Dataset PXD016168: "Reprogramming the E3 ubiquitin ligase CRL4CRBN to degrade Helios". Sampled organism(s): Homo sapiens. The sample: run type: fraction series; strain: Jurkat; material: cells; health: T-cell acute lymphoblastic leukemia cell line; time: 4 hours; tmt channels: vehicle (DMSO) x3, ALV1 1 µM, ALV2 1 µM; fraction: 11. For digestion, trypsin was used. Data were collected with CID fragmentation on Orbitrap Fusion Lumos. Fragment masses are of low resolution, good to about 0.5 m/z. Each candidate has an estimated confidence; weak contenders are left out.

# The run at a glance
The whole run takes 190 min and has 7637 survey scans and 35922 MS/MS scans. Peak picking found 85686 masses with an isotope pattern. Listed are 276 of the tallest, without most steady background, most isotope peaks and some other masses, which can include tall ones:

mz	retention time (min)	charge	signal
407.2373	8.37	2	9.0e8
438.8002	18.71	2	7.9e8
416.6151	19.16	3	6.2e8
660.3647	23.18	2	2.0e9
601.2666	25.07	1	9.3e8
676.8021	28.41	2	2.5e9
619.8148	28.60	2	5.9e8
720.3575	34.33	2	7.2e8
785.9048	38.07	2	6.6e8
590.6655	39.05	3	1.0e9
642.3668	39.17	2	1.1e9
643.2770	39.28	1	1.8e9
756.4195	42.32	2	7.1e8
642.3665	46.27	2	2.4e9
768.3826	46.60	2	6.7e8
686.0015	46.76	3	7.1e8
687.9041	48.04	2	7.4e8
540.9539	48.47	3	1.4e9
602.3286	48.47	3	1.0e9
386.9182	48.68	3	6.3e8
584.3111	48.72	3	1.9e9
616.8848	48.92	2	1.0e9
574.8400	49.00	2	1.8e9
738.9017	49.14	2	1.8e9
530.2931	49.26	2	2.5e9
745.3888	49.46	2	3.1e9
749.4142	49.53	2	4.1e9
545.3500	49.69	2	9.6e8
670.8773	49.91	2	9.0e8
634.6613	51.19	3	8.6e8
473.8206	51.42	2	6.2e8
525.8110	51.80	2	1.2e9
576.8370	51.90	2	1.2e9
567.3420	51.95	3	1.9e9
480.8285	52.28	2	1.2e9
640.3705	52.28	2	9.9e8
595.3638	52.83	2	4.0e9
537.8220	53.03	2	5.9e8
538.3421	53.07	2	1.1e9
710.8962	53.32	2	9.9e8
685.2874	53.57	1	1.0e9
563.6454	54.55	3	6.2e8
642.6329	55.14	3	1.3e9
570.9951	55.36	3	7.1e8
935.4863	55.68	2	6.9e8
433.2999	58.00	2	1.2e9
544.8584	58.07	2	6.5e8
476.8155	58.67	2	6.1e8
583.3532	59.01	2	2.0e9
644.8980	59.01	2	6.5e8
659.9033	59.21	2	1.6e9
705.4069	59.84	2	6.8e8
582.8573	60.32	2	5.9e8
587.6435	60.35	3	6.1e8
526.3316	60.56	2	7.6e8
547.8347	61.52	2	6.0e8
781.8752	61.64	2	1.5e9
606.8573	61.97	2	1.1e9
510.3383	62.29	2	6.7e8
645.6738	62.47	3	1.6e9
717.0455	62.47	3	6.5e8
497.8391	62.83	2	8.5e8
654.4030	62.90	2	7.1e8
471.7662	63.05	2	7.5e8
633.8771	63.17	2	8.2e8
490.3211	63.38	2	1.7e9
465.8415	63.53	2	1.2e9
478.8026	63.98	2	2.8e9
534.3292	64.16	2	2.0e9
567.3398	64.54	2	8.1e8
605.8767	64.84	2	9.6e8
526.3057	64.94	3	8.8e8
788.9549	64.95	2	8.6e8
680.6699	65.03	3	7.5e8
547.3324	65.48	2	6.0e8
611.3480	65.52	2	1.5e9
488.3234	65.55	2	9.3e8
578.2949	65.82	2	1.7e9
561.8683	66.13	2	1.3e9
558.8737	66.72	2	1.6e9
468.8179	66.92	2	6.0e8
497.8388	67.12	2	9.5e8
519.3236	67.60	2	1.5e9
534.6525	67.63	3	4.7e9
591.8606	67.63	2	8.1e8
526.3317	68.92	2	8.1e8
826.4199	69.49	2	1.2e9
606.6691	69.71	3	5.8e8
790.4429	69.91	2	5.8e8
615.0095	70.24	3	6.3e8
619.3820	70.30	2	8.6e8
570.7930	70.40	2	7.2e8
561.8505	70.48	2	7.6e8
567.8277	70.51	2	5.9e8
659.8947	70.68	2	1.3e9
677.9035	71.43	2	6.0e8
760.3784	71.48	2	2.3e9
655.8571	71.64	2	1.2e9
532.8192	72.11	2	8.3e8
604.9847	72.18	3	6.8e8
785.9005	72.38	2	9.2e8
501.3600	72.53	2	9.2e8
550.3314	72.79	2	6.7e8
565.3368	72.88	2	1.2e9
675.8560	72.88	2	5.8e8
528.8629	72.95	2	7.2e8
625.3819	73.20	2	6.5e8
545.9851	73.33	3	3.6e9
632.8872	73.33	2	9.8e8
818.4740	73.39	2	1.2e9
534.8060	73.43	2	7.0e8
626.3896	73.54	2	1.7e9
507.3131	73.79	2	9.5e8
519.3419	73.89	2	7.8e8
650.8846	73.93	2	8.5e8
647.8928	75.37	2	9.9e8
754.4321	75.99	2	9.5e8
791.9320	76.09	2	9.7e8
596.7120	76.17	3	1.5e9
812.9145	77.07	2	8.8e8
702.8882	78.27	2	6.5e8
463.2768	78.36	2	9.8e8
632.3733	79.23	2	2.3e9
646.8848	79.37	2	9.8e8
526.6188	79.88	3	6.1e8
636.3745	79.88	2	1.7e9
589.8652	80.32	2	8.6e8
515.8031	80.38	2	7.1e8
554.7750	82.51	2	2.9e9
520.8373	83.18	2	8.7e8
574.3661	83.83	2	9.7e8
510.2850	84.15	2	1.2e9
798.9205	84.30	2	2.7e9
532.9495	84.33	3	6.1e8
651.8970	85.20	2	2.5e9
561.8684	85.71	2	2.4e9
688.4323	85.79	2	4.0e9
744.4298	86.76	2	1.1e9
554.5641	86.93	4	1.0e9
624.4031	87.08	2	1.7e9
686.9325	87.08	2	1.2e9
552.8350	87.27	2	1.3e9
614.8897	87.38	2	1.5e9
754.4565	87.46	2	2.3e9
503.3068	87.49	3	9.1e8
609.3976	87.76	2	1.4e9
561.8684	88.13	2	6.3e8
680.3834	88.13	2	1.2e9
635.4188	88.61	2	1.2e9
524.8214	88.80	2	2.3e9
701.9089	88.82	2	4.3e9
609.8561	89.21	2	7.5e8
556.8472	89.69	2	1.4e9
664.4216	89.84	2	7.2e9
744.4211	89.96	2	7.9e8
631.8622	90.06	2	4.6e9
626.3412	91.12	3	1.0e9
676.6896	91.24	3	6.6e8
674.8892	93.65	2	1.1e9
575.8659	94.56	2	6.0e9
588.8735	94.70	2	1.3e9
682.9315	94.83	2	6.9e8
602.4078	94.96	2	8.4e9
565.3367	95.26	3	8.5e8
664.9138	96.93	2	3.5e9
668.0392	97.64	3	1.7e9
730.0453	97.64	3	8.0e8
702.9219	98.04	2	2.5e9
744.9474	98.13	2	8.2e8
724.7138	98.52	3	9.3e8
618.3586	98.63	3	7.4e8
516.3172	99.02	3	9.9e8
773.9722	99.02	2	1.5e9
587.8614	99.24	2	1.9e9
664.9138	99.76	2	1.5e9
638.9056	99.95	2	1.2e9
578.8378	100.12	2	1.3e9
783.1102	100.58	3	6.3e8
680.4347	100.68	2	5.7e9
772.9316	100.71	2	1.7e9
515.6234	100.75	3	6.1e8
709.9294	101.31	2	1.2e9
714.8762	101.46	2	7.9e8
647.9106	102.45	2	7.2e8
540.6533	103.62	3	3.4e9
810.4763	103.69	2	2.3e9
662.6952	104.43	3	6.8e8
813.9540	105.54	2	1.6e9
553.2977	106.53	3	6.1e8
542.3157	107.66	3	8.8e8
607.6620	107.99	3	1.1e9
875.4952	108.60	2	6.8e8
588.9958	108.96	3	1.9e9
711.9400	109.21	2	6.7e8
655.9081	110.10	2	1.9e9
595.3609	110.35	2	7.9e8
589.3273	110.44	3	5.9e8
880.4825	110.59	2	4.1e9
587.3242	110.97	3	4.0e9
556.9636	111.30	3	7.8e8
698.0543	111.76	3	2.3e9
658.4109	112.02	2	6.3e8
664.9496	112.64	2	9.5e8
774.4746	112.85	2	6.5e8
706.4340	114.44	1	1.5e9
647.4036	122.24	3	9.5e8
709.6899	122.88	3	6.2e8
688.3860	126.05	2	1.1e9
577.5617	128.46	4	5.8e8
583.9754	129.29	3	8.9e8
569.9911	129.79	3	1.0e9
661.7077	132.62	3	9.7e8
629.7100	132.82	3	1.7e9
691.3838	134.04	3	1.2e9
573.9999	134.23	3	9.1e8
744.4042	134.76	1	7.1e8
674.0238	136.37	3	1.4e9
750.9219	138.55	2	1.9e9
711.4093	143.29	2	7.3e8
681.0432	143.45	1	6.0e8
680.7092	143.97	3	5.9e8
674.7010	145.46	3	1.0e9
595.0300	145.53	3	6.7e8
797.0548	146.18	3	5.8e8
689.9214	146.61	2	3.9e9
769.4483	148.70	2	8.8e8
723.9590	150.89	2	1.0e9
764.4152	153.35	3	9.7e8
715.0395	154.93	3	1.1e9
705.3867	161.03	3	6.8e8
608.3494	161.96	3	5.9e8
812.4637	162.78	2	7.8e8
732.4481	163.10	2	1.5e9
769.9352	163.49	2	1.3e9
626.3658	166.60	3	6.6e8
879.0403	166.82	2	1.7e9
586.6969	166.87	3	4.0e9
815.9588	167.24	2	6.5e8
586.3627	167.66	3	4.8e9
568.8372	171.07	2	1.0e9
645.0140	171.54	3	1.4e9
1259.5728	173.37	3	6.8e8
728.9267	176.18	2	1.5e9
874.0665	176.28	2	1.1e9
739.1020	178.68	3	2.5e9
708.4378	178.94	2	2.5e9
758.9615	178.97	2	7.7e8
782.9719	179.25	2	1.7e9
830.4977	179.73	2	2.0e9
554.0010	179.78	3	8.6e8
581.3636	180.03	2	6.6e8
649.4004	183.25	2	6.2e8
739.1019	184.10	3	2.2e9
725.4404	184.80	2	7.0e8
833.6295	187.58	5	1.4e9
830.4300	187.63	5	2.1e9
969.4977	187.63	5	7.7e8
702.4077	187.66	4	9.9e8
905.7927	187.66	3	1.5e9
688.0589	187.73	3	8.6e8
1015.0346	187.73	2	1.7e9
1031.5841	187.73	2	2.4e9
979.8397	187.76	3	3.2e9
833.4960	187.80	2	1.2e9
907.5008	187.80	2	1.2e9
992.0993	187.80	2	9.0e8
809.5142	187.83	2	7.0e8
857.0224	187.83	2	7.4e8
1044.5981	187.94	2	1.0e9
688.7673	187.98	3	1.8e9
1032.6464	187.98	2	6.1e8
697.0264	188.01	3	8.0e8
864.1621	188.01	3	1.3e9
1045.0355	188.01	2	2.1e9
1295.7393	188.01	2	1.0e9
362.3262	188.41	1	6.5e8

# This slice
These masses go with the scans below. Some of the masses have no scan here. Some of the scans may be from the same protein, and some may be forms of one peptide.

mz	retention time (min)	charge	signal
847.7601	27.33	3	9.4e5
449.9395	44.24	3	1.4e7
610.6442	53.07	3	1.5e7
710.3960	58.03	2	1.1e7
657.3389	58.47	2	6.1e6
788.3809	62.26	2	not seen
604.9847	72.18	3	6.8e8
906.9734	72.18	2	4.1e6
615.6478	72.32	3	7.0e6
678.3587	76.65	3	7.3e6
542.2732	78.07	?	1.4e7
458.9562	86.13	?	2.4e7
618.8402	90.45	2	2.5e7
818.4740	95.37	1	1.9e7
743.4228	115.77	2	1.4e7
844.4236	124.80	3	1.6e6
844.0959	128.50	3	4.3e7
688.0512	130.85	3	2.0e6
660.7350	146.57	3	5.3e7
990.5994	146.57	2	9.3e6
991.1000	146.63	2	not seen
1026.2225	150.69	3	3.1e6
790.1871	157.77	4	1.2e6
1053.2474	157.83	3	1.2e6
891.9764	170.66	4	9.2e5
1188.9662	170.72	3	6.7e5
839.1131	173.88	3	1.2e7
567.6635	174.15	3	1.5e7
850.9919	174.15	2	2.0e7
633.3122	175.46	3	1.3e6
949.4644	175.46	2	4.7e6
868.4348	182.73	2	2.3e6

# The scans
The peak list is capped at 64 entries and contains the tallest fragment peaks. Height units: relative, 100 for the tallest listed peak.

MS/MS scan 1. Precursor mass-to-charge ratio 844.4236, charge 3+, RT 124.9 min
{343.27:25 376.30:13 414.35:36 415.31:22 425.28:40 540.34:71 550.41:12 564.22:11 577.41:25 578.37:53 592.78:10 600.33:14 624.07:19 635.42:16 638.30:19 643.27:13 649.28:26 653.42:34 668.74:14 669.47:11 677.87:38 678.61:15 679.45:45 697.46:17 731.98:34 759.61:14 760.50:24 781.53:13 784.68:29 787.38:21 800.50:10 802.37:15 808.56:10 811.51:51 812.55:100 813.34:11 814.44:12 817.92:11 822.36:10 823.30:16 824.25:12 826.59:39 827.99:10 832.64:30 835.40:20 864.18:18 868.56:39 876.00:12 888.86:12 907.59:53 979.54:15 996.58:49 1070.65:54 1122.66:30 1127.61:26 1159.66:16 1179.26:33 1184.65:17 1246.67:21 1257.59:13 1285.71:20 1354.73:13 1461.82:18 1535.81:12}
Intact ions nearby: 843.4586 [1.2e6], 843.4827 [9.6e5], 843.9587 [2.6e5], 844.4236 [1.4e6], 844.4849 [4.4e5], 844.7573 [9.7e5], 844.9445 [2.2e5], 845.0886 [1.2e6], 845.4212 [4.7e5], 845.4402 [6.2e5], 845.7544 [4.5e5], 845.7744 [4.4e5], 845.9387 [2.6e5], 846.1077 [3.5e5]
Peptide: (tmt)-LSVAC(cam)FYGGTSYQSQIN(deam)HIR (0.98)
Fragment ions: 343.27 b1, 425.28 y3, 540.34 y4, 600.33 b4, 624.07 y10²⁺, 635.42 y5-H2O, 643.27 b10²⁺, 653.42 y5, 677.87 b11-H2O²⁺, 759.61 b12-H2O²⁺, 760.50 b5, 781.53 y6, 832.64 b13²⁺, 868.56 y7, 876.00 b14²⁺, 907.59 b6, 979.54 y8-NH3, 996.58 y8, 1070.65 b7, 1122.66 b18²⁺, 1127.61 b8, 1159.66 y9, 1179.26 b19²⁺, 1184.65 b9, 1246.67 y10, 1285.71 b10, 1354.73 b11-H2O, 1461.82 y13, 1535.81 b12

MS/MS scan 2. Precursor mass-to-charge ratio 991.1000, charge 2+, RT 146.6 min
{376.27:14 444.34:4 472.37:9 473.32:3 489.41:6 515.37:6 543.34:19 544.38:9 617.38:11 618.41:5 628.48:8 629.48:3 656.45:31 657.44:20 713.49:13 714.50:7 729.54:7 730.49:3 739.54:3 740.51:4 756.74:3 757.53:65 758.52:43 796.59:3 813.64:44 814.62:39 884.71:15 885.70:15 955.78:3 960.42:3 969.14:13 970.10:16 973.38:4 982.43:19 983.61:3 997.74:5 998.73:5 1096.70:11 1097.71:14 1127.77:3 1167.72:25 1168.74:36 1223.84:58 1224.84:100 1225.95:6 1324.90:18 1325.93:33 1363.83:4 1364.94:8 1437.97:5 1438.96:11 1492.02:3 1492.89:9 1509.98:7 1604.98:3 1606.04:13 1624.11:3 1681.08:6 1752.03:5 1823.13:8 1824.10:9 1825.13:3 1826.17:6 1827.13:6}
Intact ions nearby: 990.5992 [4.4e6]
Peptide: (tmt)-AGNALTPELAPVQIK(tmt) at M+1 (0.85); or (tmt)-AGNALTPELAPVQ(deam)IK(tmt) (0.15)
Fragment ions (top candidate): 376.27 y1, 444.34 a3, 472.37 b3, 473.32 b3+i, 489.41 y2, 515.37 a4, 543.34 b4, 617.38 y3, 618.41 y3+i, 628.48 a5, 656.45 b5, 729.54 a6, 739.54 b6-H2O, 740.51 b6-NH3, 757.53 b6, 796.59 y5-NH3, 813.64 y5, 884.71 y6, 982.43 parent-NH3²⁺, 983.61 b8, 997.74 y7, 1096.70 b9, 1167.72 b10, 1223.84 y9, 1324.90 y10, 1363.83 b12, 1437.97 y11, 1606.04 y13-NH3

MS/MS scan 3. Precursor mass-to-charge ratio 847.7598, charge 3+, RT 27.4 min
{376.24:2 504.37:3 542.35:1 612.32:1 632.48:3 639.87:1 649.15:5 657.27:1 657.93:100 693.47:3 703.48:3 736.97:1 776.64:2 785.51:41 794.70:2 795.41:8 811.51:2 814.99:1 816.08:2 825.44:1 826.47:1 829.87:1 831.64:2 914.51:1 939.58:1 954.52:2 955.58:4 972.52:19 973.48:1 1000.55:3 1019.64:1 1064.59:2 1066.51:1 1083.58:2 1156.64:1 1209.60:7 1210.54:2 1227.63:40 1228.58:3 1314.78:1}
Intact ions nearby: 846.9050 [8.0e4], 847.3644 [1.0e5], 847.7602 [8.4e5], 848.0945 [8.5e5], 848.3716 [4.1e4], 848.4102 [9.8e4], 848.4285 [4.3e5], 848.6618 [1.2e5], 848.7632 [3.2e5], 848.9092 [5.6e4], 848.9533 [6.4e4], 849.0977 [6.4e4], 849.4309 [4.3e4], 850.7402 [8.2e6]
Peptide: ATQLQGDEEPSAPPTSTQAQQK(tmt) (0.99)
Fragment ions: 504.37 y2, 632.48 y3, 657.93 y10²⁺, 693.47 y11²⁺, 703.48 y4, 776.64 y13-H2O²⁺, 785.51 y13²⁺, 954.52 b9-H2O, 972.52 b9, 973.48 b9+i, 1000.55 y17²⁺, 1064.59 y18²⁺, 1209.60 b12-H2O, 1210.54 b12-H2O+i, 1227.63 b12, 1228.58 b12+i

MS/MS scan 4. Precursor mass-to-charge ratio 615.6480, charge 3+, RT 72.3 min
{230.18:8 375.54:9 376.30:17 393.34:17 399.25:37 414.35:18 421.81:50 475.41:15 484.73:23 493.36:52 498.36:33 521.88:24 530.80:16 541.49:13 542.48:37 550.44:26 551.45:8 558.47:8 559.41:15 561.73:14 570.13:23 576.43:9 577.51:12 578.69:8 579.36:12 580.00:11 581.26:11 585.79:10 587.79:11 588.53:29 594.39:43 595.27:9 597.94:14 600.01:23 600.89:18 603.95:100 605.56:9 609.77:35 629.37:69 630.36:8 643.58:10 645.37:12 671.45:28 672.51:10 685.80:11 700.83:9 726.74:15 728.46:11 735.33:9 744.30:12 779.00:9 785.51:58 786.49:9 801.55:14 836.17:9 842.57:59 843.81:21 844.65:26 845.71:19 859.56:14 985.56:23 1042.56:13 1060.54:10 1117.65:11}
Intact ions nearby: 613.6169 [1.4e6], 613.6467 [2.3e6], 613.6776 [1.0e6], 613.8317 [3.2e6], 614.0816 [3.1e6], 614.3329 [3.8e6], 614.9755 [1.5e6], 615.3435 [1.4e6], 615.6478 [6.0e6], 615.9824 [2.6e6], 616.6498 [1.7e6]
Peptide: (tmt)-LAQENGW(diox)GVMVSHR (0.90)
Fragment ions: 393.34 y7²⁺ or b5²⁺, 399.25 y3, 414.35 b2, 421.81 b6²⁺, 493.36 y8-H2O²⁺, 498.36 y4, 521.88 b7-H2O²⁺ or y9-H2O²⁺, 530.80 y9²⁺ or b7²⁺, 542.48 b3, 550.44 b8-H2O²⁺, 559.41 b8²⁺, 587.79 y10²⁺, 600.01 b9-H2O²⁺, 609.77 parent-H2O³⁺, 629.37 y5, 630.36 y5+i, 671.45 b4, 672.51 b4+i, 728.46 y6, 785.51 y7 or b5, 836.17 b13²⁺, 842.57 b6, 985.56 y8-H2O, 1042.56 b7-H2O or y9-H2O, 1060.54 y9 or b7, 1117.65 b8

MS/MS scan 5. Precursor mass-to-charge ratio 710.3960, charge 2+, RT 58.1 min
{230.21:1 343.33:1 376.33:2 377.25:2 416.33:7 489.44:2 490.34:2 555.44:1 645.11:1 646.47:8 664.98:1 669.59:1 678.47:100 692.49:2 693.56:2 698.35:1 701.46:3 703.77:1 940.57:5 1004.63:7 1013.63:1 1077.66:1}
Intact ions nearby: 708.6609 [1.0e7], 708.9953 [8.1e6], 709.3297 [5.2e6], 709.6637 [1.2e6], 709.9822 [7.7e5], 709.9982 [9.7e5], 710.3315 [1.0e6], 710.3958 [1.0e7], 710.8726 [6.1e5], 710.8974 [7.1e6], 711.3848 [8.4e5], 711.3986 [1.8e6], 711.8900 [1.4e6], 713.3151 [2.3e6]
Peptide: (tmt)-IGM(ox)GATLDIQR (0.60)
Fragment ions: 416.33 y3, 701.46 parent-H2O²⁺, 1004.63 b8

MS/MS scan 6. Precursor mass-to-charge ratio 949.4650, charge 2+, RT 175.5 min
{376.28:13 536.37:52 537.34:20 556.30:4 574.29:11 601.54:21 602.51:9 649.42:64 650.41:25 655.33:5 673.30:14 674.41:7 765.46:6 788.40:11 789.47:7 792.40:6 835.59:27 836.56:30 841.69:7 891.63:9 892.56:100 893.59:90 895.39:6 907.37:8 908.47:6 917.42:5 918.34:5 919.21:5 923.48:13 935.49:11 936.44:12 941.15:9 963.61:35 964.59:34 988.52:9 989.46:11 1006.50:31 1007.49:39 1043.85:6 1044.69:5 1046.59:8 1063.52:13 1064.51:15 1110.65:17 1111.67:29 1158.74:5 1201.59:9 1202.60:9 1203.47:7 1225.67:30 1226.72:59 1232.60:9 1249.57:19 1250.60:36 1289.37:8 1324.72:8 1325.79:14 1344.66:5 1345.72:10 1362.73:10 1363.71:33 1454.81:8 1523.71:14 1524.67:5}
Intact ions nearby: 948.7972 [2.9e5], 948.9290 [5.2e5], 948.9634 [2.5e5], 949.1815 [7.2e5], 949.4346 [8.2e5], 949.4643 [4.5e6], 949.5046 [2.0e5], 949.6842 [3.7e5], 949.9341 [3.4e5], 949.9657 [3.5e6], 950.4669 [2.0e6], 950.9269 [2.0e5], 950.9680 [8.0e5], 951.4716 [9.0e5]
Peptide: SEVEEVDFAGWLC(cam)K(tmt) (0.99)
Fragment ions: 376.28 y1, 536.37 y2, 537.34 y2+i, 556.30 b5-H2O, 574.29 b5, 649.42 y3, 650.41 y3+i, 655.33 b6-H2O, 673.30 b6, 674.41 b6+i, 788.40 b7, 789.47 b7+i, 835.59 y4, 841.69 y12²⁺, 892.56 y5, 907.37 a8, 917.42 b8-H2O, 935.49 b8, 963.61 y6, 988.52 b9-H2O, 1006.50 b9, 1063.52 b10, 1110.65 y7, 1225.67 y8, 1249.57 b11, 1324.72 y9, 1344.66 b12-H2O, 1362.73 b12

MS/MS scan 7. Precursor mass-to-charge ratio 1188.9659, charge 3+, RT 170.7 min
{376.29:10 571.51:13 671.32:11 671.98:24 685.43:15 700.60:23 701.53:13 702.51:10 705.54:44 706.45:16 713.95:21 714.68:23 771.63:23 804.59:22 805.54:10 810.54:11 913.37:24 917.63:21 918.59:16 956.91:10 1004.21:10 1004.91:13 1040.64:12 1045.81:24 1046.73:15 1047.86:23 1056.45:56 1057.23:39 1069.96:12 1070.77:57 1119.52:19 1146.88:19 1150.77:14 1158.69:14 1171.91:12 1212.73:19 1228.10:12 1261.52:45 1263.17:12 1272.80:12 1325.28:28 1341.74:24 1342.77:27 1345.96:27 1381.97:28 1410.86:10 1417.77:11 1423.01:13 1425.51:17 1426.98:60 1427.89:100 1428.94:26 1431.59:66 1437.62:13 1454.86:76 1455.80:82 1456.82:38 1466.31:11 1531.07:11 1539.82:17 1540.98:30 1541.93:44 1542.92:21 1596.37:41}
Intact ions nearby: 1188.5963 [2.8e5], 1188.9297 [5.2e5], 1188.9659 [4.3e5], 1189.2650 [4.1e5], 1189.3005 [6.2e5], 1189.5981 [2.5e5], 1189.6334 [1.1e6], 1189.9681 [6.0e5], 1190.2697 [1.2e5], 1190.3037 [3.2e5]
Peptide: (tmt)-HSVEQTETAELPASDSINPGNLQLVSELK(tmt) (0.99)
Fragment ions: 376.29 y1, 571.51 b8²⁺, 705.54 y4, 706.45 y4+i, 804.59 y5, 805.54 y5+i, 810.54 b5, 913.37 b15²⁺, 917.63 y6, 1004.21 b17-H2O²⁺, 1040.64 b7, 1045.81 y7, 1046.73 y7+i, 1056.45 y18²⁺, 1158.69 y8, 1212.73 b9 or y21²⁺, 1263.17 y22²⁺, 1272.80 y9, 1341.74 b10, 1426.98 y11, 1454.86 b11, 1455.80 b11+i, 1540.98 y12

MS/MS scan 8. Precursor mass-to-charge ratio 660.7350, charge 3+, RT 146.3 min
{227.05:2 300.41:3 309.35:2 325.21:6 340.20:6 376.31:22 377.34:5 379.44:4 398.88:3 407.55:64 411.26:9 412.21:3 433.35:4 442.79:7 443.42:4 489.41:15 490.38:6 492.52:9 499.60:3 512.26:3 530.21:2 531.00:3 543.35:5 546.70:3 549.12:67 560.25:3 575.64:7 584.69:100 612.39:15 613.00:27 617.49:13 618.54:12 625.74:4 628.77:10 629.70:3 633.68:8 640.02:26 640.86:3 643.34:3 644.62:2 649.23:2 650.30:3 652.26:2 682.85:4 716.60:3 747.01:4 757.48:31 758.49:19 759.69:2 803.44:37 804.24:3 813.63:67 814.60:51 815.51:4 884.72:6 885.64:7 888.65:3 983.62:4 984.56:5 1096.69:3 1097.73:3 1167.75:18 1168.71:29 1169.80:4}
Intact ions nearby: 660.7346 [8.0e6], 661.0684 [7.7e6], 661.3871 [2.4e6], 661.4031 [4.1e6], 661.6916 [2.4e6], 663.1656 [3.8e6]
Peptide: (tmt)-AGNALTPELAPVQIK(tmt) (0.99)
Fragment ions: 309.35 y3²⁺, 376.31 y1, 377.34 y1+i, 407.55 y5²⁺, 489.41 y2, 490.38 y2+i, 492.52 b8²⁺, 499.60 y7²⁺, 543.35 b4, 549.12 b9²⁺, 584.69 b10²⁺, 612.39 y9²⁺, 617.49 y3, 716.60 y4, 757.48 b6, 758.49 b6+i, 803.44 b14²⁺, 813.63 y5, 884.72 y6, 983.62 b8, 1096.69 b9, 1167.75 b10

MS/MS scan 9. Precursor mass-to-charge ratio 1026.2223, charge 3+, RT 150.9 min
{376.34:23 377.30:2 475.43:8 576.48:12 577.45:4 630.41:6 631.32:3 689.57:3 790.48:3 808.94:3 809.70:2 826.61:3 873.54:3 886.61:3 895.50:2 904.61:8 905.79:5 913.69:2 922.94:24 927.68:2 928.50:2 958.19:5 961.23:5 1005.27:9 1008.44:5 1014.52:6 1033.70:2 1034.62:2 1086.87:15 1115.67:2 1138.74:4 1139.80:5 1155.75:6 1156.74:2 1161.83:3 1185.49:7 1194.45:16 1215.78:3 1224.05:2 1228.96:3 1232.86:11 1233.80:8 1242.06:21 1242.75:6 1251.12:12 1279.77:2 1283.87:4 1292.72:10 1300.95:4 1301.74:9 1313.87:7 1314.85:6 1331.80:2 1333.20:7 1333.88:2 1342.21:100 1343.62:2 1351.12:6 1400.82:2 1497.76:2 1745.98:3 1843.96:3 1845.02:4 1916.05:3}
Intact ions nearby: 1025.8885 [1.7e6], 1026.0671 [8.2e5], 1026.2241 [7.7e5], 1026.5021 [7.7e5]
Peptide: not identified

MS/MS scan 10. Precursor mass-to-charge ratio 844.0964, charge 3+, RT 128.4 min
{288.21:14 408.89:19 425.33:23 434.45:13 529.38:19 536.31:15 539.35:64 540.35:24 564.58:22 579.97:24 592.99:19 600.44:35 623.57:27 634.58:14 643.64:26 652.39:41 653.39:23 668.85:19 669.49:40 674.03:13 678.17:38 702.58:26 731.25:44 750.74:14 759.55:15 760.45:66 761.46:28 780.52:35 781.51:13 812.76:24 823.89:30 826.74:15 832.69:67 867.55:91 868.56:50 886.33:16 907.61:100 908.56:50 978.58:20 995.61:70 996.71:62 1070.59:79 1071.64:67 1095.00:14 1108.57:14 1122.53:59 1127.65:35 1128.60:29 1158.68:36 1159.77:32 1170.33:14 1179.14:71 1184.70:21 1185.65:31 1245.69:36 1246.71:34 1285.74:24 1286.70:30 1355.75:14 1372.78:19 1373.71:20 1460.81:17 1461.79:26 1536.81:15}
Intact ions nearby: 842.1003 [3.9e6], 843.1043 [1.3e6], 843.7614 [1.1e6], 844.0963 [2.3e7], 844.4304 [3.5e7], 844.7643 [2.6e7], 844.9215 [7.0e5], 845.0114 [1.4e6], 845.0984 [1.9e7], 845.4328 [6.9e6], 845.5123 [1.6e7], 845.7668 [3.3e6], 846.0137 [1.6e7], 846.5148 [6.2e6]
Relative to scan 1, the neutral mass is about 0.98 Da lighter. The peaks in common include that scan's b8, b9, b10, b10²⁺, b13²⁺, b18²⁺, y3 and y10²⁺.
Peptide: (tmt)-LSVAC(cam)FYGGTSYQSQINHIR (0.99)
Fragment ions: 288.21 y2, 425.33 y3, 434.45 y7²⁺, 529.38 b3, 539.35 y4, 540.35 y4+i, 564.58 b8²⁺, 579.97 y9²⁺, 592.99 b9²⁺, 600.44 b4, 623.57 y10²⁺, 634.58 b10-H2O²⁺, 643.64 b10²⁺, 652.39 y5, 653.39 y5+i, 674.03 y11²⁺, 678.17 b11-H2O²⁺, 702.58 y12²⁺, 731.25 y13²⁺, 759.55 b12-H2O²⁺, 760.45 b5, 761.46 b5+i, 780.52 y6, 781.51 y6+i, 812.76 y14²⁺, 832.69 b13²⁺, 867.55 y7, 868.56 y7+i, 886.33 y15²⁺, 907.61 b6, 908.56 b6+i, 978.58 y8-NH3, 995.61 y8, 1070.59 b7, 1071.64 b7+i, 1095.00 y19²⁺, 1122.53 b18²⁺, 1127.65 b8, 1128.60 b8+i, 1158.68 y9, 1159.77 y9+i, 1184.70 b9, 1245.69 y10, 1246.71 y10+i, 1285.74 b10, 1372.78 b11, 1373.71 b11+i, 1460.81 y13

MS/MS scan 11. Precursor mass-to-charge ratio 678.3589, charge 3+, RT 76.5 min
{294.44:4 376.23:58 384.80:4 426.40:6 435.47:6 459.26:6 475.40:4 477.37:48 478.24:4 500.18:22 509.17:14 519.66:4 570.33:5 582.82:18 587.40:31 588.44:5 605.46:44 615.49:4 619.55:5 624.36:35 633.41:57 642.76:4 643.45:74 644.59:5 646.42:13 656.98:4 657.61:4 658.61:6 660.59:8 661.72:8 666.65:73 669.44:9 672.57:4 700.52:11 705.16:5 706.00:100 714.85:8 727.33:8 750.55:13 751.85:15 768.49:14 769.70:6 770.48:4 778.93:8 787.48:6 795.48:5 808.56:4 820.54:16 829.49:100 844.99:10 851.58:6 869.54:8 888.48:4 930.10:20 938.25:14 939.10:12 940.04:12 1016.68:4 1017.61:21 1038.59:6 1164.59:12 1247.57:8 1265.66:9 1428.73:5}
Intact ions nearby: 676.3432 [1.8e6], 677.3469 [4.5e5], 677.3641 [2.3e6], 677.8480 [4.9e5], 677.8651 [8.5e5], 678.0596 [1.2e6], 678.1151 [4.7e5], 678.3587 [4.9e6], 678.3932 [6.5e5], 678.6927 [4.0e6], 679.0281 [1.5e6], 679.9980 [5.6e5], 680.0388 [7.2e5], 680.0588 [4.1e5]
Peptide: (tmt)-QNDISTEFTYQTK(tmt) (0.99)
Fragment ions: 376.23 y1, 384.80 y4²⁺, 435.47 y5²⁺, 477.37 y2, 478.24 y2+i, 509.17 y6²⁺ or b7²⁺, 570.33 b3-NH3, 582.82 b8²⁺, 587.40 b3, 605.46 y3, 633.41 b9²⁺, 700.52 b4, 706.00 b10-H2O²⁺, 750.55 y4-H2O, 768.49 y4, 778.93 b11²⁺, 787.48 b5, 820.54 b12-H2O²⁺, 829.49 b12²⁺, 851.58 y5-H2O, 869.54 y5, 888.48 b6, 1016.68 y6, 1017.61 b7, 1164.59 b8, 1265.66 b9, 1428.73 b10

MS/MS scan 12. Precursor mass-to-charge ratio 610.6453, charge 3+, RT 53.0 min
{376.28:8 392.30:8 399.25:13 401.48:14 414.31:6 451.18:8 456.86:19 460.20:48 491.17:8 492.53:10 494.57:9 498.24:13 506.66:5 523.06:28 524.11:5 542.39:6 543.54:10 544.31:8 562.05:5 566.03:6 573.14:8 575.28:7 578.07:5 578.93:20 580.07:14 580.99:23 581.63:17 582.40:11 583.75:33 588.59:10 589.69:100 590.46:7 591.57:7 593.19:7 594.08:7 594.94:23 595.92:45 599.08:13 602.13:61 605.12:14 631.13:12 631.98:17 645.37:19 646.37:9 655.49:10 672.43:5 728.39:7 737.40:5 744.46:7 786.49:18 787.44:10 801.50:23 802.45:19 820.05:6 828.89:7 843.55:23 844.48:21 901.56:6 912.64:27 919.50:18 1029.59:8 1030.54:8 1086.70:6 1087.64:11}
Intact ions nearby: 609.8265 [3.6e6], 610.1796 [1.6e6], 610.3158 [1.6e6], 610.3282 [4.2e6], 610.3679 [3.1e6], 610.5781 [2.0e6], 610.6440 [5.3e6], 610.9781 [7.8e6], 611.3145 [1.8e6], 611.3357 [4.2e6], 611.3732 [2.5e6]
Compared with scan 4, the neutral mass is about 15.01 Da lighter. Shared peaks include scan 4's b2, b3, y3 and y4.
Peptide: (tmt)-LAQEN(deam)GWGVM(ox)VSHR (0.95)
Fragment ions: 392.30 y7-H2O²⁺, 399.25 y3, 401.48 y7²⁺, 414.31 b2, 494.57 y8²⁺, 498.24 y4, 523.06 y9²⁺, 542.39 b3, 645.37 y5, 646.37 y5+i, 786.49 b5, 787.44 b5+i, 801.50 y7, 843.55 b6, 1029.59 b7, 1086.70 b8

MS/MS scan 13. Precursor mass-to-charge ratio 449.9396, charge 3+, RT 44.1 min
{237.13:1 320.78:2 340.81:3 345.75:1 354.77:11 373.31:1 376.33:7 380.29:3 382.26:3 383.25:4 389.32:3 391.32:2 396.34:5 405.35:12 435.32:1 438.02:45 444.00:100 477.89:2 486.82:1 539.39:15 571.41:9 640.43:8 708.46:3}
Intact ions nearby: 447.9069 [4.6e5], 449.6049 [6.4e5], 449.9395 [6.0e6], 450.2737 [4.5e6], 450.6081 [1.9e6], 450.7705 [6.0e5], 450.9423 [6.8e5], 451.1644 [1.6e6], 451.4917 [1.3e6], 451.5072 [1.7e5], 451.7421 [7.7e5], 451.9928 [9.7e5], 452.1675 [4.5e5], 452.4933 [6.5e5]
Peptide: (tmt)-ELVHTYK(tmt) (0.99)
Fragment ions: 354.77 b4²⁺, 376.33 y1, 380.29 y4-H2O²⁺, 389.32 y4²⁺, 396.34 b5-H2O²⁺, 405.35 b5²⁺, 444.00 parent-H2O³⁺, 539.39 y2, 571.41 b3, 640.43 y3, 708.46 b4

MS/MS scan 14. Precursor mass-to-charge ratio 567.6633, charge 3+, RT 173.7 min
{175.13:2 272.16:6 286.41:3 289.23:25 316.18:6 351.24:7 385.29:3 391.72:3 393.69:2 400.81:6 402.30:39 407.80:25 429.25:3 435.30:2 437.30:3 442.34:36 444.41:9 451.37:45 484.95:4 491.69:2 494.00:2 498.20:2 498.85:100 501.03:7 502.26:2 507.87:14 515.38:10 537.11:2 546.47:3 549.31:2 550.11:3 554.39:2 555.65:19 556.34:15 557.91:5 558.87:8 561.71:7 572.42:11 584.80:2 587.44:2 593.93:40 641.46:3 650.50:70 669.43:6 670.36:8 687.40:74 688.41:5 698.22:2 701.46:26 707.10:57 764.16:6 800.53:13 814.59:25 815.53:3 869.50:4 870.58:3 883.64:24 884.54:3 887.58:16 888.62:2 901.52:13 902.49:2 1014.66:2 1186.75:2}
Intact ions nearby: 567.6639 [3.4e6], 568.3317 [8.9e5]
Peptide: (tmt)-TLQELSIDGLLNR (0.99)
Fragment ions: 175.13 y1, 272.16 y2-NH3, 289.23 y2, 385.29 y3-NH3, 400.81 y7²⁺, 402.30 y3, 407.80 b5²⁺, 435.30 y8-H2O²⁺, 442.34 b6-H2O²⁺, 444.41 y8²⁺ or b2, 451.37 b6²⁺, 498.85 b7-H2O²⁺, 501.03 y9²⁺, 507.87 b7²⁺, 515.38 y4, 556.34 b8-H2O²⁺ or y10-H2O²⁺, 572.42 y5 or b3, 593.93 b9²⁺, 641.46 b10-H2O²⁺, 650.50 b10²⁺, 669.43 y6-H2O, 670.36 y6-NH3, 687.40 y6, 688.41 y6+i, 701.46 b4, 707.10 b11²⁺, 764.16 b12²⁺, 800.53 y7, 814.59 b5, 815.53 b5+i, 869.50 y8-H2O, 870.58 y8-H2O+i, 883.64 b6-H2O, 887.58 y8, 888.62 y8+i, 901.52 b6, 902.49 b6+i, 1014.66 b7, 1186.75 b9

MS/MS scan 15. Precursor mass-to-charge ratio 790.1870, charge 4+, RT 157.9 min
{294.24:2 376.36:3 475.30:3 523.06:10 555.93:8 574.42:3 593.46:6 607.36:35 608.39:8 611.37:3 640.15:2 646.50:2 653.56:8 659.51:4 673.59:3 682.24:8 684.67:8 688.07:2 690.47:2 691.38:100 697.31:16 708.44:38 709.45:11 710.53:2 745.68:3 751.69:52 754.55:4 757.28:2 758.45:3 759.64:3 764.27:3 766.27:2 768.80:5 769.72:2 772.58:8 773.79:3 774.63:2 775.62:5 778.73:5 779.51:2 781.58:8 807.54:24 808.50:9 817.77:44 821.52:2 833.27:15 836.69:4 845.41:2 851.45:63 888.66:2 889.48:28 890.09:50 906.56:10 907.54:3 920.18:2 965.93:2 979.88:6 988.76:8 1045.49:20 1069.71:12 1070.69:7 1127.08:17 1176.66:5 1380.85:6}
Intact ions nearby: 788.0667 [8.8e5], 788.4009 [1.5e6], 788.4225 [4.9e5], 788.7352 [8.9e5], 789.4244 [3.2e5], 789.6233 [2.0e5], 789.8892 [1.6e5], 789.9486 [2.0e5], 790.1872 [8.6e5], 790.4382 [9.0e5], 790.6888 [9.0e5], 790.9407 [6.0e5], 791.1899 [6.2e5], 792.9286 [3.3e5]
Peptide: (tmt)-RPPPAPAQPPEPEALPTIYVVTPTYAR (0.90)
Fragment ions: 523.06 b8²⁺, 607.36 y5, 608.39 y5+i, 659.51 b4-H2O, 684.67 b11²⁺, 691.38 y6-NH3 or y12²⁺, 708.44 y6, 709.45 y6+i, 807.54 y7, 808.50 y7+i, 833.27 b14²⁺, 889.48 b15²⁺ or y8-NH3, 906.56 y8, 907.54 y8+i, 988.76 b17²⁺, 1045.49 b18²⁺, 1069.71 y9, 1070.69 y9+i, 1127.08 b19²⁺, 1380.85 y12

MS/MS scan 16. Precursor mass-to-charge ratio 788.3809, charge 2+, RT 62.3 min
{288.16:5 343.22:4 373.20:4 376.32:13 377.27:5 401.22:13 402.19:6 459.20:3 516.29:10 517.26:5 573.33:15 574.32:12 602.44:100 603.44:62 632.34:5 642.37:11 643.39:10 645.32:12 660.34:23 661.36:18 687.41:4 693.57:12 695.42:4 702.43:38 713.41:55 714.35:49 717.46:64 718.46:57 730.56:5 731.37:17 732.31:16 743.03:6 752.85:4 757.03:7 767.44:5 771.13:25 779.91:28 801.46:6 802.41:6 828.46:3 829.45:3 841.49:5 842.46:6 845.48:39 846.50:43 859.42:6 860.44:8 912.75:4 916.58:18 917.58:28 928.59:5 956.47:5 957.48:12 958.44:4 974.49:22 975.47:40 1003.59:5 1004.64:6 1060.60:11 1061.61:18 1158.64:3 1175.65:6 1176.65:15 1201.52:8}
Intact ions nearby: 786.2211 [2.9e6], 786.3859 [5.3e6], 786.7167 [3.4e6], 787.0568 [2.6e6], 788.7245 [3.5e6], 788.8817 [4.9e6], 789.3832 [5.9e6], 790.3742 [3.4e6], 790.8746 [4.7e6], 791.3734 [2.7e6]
Peptide: (ac)-MNLDGSAQDPEK(tmt) (0.99)
Fragment ions: 288.16 b2, 373.20 a3, 376.32 y1, 401.22 b3, 516.29 b4, 573.33 b5, 602.44 y3, 632.34 a6, 642.37 b6-H2O, 660.34 b6, 713.41 b7-H2O, 717.46 y4, 731.37 b7, 828.46 y5-NH3, 841.49 b8-H2O, 842.46 b8-NH3, 845.48 y5, 859.42 b8, 916.58 y6, 956.47 b9-H2O, 957.48 b9-NH3, 958.44 b9-NH3+i, 974.49 b9, 1003.59 y7, 1060.60 y8, 1158.64 y9-NH3, 1175.65 y9

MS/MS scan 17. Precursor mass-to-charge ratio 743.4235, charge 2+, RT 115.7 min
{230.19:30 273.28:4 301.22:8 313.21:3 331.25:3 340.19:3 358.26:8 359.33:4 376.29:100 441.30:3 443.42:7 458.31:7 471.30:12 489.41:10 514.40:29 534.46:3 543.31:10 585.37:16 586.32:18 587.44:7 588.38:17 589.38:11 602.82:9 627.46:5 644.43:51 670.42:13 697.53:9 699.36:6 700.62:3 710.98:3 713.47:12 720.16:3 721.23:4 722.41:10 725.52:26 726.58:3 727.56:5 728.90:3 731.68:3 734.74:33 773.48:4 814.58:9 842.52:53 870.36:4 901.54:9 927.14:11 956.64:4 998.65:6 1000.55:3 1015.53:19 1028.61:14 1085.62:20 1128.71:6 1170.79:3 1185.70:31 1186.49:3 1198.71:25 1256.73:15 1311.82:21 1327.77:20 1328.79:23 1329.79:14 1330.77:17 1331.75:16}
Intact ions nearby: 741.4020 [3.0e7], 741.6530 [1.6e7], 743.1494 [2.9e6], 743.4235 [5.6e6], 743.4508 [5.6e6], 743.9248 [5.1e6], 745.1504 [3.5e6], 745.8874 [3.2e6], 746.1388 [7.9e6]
Peptide: (tmt)-AGLNQEWGLIR (0.99)
Fragment ions: 273.28 a1, 301.22 b1, 340.19 b2-H2O, 358.26 b2, 441.30 y4-NH3, 443.42 a3, 458.31 y4, 471.30 b3, 585.37 b4, 627.46 y5-NH3, 644.43 y5, 713.47 b5, 734.74 parent-H2O²⁺, 773.48 y6, 842.52 b6, 901.54 y7, 998.65 y8-NH3, 1000.55 a7, 1015.53 y8, 1028.61 b7, 1085.62 b8, 1128.71 y9, 1170.79 a9, 1185.70 y10, 1198.71 b9, 1311.82 b10

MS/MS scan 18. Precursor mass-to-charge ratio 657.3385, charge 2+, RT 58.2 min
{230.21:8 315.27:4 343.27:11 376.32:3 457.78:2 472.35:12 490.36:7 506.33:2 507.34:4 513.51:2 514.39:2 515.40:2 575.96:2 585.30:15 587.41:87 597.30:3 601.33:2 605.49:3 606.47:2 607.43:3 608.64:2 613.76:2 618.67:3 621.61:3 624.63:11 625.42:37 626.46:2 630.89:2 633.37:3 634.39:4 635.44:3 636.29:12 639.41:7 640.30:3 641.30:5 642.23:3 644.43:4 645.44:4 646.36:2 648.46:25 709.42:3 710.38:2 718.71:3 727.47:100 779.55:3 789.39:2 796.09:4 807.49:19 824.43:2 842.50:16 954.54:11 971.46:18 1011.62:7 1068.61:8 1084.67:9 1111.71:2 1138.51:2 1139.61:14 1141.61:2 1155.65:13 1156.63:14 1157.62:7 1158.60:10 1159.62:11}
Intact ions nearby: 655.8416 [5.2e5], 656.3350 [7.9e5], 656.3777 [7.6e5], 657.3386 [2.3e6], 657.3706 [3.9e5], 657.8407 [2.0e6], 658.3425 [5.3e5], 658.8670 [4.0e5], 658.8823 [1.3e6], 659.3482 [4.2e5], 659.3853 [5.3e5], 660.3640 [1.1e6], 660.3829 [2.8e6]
Peptide: (tmt)-LEDGYFGGAR (0.99)
Fragment ions: 315.27 a1, 343.27 b1 or y4-NH3, 472.35 b2, 490.36 y5-NH3, 507.34 y5, 587.41 b3, 644.43 b4, 648.46 parent-H2O²⁺, 709.42 y7-H2O, 727.47 y7, 789.39 b5-H2O, 807.49 b5, 824.43 y8-H2O, 842.50 y8, 954.54 b6, 971.46 y9, 1011.62 b7, 1068.61 b8, 1139.61 b9

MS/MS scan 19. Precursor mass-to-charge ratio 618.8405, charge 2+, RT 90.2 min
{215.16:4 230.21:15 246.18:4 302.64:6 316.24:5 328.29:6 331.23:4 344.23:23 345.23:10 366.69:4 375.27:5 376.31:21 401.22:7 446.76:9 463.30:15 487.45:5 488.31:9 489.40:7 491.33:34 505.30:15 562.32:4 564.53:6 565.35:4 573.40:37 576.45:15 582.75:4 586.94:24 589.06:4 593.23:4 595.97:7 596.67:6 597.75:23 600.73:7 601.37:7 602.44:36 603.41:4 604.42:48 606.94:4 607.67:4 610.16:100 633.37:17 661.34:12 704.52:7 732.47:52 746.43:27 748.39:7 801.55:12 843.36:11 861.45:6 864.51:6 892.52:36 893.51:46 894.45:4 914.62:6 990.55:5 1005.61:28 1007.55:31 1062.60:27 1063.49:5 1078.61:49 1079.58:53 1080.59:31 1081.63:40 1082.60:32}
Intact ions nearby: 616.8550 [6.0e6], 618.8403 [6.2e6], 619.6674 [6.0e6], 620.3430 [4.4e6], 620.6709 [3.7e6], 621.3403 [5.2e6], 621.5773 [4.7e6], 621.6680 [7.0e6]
Peptide: (tmt)-NFLQC(cam)LGR (0.99)
Fragment ions: 215.16 y2-NH3, 316.24 a1, 328.29 y3-NH3, 344.23 b1, 345.23 y3, 463.30 a2, 488.31 y4-NH3, 491.33 b2, 505.30 y4, 576.45 a3, 604.42 b3, 610.16 parent-H2O²⁺, 633.37 y5, 704.52 a4, 732.47 b4, 746.43 y6, 864.51 a5, 892.52 b5, 893.51 y7, 894.45 y7+i, 1005.61 b6, 1062.60 b7, 1063.49 b7+i

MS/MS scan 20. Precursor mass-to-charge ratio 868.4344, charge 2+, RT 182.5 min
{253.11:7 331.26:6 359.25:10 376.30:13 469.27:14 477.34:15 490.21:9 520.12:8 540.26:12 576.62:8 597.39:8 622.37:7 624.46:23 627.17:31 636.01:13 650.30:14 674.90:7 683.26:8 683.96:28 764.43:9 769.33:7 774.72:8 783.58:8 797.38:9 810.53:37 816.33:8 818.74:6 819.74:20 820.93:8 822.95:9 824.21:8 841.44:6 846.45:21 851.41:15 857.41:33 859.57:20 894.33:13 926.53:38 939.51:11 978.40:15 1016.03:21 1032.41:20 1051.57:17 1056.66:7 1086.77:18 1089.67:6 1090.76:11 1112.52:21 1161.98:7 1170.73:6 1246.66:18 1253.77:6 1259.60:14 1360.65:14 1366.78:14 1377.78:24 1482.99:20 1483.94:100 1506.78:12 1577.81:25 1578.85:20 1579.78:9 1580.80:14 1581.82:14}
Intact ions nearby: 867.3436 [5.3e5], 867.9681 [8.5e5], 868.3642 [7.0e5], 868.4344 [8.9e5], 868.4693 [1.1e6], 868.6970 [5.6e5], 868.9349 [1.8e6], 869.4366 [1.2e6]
Peptide: (tmt)-EMC(cam)FEWFTK(tmt) (0.99)
Fragment ions: 331.26 a1, 359.25 b1, 376.30 y1, 477.34 y2, 490.21 b2, 622.37 a3, 624.46 y3, 650.30 b3, 769.33 a4, 797.38 b4, 810.53 y4, 859.57 parent-H2O²⁺, 926.53 b5, 939.51 y5, 1086.77 y6, 1112.52 b6, 1246.66 y7, 1259.60 b7, 1360.65 b8, 1377.78 y8

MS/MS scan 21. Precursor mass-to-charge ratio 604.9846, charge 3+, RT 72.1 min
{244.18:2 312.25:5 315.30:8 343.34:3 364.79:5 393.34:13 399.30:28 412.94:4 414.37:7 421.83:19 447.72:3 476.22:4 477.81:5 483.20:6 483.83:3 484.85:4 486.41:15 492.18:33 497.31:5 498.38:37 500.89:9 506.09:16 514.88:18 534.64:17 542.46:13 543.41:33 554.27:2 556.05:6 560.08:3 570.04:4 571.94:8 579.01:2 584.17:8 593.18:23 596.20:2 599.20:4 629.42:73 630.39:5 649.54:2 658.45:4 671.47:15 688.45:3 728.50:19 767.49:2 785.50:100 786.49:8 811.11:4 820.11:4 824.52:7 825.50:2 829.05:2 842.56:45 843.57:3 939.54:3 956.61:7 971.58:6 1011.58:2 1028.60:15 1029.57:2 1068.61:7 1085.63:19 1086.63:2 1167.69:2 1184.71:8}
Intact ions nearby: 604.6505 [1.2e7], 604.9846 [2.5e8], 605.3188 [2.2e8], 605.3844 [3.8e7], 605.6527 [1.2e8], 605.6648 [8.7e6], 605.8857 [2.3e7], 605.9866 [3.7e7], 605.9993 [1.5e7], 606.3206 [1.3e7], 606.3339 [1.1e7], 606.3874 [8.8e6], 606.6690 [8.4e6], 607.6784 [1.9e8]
Compared with scan 4, this peptide measures about 31.99 Da lighter. Recurring here: scan 4's b3, b4, b6, b6²⁺, y3, y4, y5 and y6. Moved by the same mass, divided by the ion's charge: that scan's b8 to 1085.63, b8²⁺ to 543.41, b13²⁺ to 820.11, y10²⁺ to 571.94.
Peptide: (tmt)-LAQENGWGVMVSHR (0.99)
Fragment ions: 312.25 y2, 343.34 b1, 364.79 y6²⁺, 393.34 y7²⁺, 399.30 y3, 414.37 b2, 421.83 b6²⁺, 486.41 y8²⁺, 498.38 y4, 506.09 b7-H2O²⁺ or y9-H2O²⁺, 514.88 y9²⁺ or b7²⁺, 534.64 b8-H2O²⁺, 542.46 b3, 543.41 b8²⁺, 571.94 y10²⁺, 593.18 b9²⁺, 629.42 y5, 630.39 y5+i, 658.45 b10²⁺, 671.47 b4, 728.50 y6, 785.50 y7 or b5, 820.11 b13²⁺, 824.52 b6-H2O, 842.56 b6, 843.57 b6+i, 971.58 y8, 1028.60 y9 or b7, 1068.61 b8-NH3, 1085.63 b8, 1086.63 b8+i, 1167.69 b9-NH3, 1184.71 b9

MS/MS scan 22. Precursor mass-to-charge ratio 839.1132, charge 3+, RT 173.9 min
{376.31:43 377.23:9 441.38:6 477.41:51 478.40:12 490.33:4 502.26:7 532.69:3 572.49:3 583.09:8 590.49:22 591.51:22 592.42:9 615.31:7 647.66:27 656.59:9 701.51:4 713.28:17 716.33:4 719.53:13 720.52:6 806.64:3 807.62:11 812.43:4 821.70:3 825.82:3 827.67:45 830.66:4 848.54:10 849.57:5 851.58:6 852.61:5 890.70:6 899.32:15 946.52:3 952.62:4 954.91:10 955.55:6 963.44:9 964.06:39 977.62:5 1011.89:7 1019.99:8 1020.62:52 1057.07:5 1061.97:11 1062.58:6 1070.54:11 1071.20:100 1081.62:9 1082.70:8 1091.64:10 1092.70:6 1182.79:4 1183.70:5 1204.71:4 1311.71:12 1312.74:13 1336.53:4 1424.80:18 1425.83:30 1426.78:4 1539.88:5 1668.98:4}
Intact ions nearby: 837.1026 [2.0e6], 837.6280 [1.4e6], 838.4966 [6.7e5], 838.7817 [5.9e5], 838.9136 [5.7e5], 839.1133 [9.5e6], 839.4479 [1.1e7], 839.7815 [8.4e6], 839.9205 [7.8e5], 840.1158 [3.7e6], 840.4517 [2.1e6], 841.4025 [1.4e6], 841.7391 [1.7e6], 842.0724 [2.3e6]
Peptide: (tmt)-LFTPYTETEINEEELTK(tmt) (0.99)
Fragment ions: 376.31 y1, 377.23 y1+i, 477.41 y2, 478.40 y2+i, 490.33 b2, 572.49 y3-H2O, 590.49 y3, 591.51 b3, 592.42 b3+i, 647.66 b9-H2O²⁺, 656.59 b9²⁺, 701.51 y4-H2O, 713.28 b10²⁺, 719.53 y4, 720.52 y4+i, 848.54 y5, 849.57 y5+i, 851.58 b5, 899.32 b13²⁺, 952.62 b6, 963.44 b14²⁺ or y14²⁺, 977.62 y6, 1019.99 b15²⁺, 1070.54 b16²⁺, 1081.62 b7, 1091.64 y7, 1092.70 y7+i, 1182.79 b8, 1204.71 y8, 1311.71 b9, 1312.74 b9+i, 1424.80 b10

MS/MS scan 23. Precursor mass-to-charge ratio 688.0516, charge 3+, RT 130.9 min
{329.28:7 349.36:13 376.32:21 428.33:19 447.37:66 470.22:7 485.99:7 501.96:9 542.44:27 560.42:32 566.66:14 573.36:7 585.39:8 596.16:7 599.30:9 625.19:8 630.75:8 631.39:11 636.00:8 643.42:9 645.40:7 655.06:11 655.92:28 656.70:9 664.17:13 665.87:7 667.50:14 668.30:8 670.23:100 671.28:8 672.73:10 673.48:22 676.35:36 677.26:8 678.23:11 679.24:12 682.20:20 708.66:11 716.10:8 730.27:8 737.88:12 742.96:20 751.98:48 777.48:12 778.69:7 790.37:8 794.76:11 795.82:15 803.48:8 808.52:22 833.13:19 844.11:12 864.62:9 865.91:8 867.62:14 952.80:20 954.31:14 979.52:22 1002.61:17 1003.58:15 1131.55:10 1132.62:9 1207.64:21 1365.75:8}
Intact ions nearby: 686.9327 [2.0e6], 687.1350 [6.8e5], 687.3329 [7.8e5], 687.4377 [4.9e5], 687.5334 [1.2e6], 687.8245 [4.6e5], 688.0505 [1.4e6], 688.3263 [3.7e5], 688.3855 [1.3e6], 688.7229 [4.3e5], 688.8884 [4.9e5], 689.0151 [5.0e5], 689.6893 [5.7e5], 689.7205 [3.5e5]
Peptide: (tmt)-VWYVSN(deam)IDGTHIAK(tmt) (0.95)
Fragment ions: 329.28 b1, 349.36 y4²⁺, 376.32 y1, 428.33 y6²⁺, 447.37 y2, 485.99 y7²⁺, 542.44 y8²⁺ or y3-H2O, 560.42 y3, 643.42 y10²⁺, 682.20 parent-H2O³⁺, 742.96 b11-H2O²⁺, 751.98 b11²⁺, 777.48 b4, 808.52 b12²⁺, 844.11 b13²⁺, 864.62 b5, 867.62 y13²⁺, 979.52 b6, 1207.64 b8, 1365.75 b10

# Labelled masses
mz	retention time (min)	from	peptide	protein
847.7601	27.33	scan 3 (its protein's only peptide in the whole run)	ATQLQGDEEPSAPPTSTQAQQK(tmt)	DHX16 (rests on one peptide)
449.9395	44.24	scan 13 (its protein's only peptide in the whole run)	(tmt)-ELVHTYK(tmt)	PINLYP (rests on one peptide)
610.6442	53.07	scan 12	(tmt)-LAQEN(deam)GWGVM(ox)VSHR	ENO2
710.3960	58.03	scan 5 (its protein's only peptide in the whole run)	(tmt)-IGM(ox)GATLDIQR (uncertain)	UBAC2, if the peptide is right (rests on one peptide)
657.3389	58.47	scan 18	(tmt)-LEDGYFGGAR	PHKA2
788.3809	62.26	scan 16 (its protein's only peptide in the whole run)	(ac)-MNLDGSAQDPEK(tmt)	RFESD (rests on one peptide)
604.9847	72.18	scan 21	(tmt)-LAQENGWGVMVSHR	ENO2
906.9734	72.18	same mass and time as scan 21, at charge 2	(tmt)-LAQENGWGVMVSHR	ENO2
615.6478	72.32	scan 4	(tmt)-LAQENGW(diox)GVMVSHR	ENO2
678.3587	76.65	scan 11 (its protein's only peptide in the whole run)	(tmt)-QNDISTEFTYQTK(tmt)	RBKS (rests on one peptide)
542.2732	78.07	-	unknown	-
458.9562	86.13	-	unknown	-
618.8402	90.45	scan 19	(tmt)-NFLQC(cam)LGR	CHML
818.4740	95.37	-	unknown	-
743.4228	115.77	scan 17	(tmt)-AGLNQEWGLIR	PHKA2
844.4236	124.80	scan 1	(tmt)-LSVAC(cam)FYGGTSYQSQIN(deam)HIR	DDX50
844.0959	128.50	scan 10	(tmt)-LSVAC(cam)FYGGTSYQSQINHIR	DDX50
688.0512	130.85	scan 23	(tmt)-VWYVSN(deam)IDGTHIAK(tmt)	GPI
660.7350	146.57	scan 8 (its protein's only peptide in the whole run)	(tmt)-AGNALTPELAPVQIK(tmt)	TFPT (rests on one peptide)
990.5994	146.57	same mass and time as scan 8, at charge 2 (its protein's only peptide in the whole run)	(tmt)-AGNALTPELAPVQIK(tmt)	TFPT (rests on one peptide)
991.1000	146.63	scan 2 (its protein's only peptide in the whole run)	(tmt)-AGNALTPELAPVQIK(tmt) at M+1	TFPT (rests on one peptide)
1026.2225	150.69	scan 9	unknown	-
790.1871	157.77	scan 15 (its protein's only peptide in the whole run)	(tmt)-RPPPAPAQPPEPEALPTIYVVTPTYAR	B3GAT3 (rests on one peptide)
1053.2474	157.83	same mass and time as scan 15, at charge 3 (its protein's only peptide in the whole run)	(tmt)-RPPPAPAQPPEPEALPTIYVVTPTYAR	B3GAT3 (rests on one peptide)
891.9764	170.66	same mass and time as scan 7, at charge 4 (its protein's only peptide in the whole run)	(tmt)-HSVEQTETAELPASDSINPGNLQLVSELK(tmt)	PALB2 (rests on one peptide)
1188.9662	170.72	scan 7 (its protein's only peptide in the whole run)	(tmt)-HSVEQTETAELPASDSINPGNLQLVSELK(tmt)	PALB2 (rests on one peptide)
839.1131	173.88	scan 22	(tmt)-LFTPYTETEINEEELTK(tmt)	CHML
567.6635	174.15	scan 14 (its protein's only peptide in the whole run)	(tmt)-TLQELSIDGLLNR	PAXBP1 (rests on one peptide)
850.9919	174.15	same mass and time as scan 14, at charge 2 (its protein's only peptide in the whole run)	(tmt)-TLQELSIDGLLNR	PAXBP1 (rests on one peptide)
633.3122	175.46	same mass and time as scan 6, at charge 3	SEVEEVDFAGWLC(cam)K(tmt)	MAP2K2
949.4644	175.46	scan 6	SEVEEVDFAGWLC(cam)K(tmt)	MAP2K2
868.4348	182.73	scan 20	(tmt)-EMC(cam)FEWFTK(tmt)	USP24

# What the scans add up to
- Scans 17 and 18: 2 peptides of Phosphorylase b kinase regulatory subunit alpha, liver isoform (PHKA2, P46019). These scans cover residues 589-598 and 814-824 of its 1235 residues.
- Scans 19 and 22: 2 peptides of Rab proteins geranylgeranyltransferase component A 2 (CHML, P26374). These scans cover residues 362-369 and 529-545 of its 656 residues.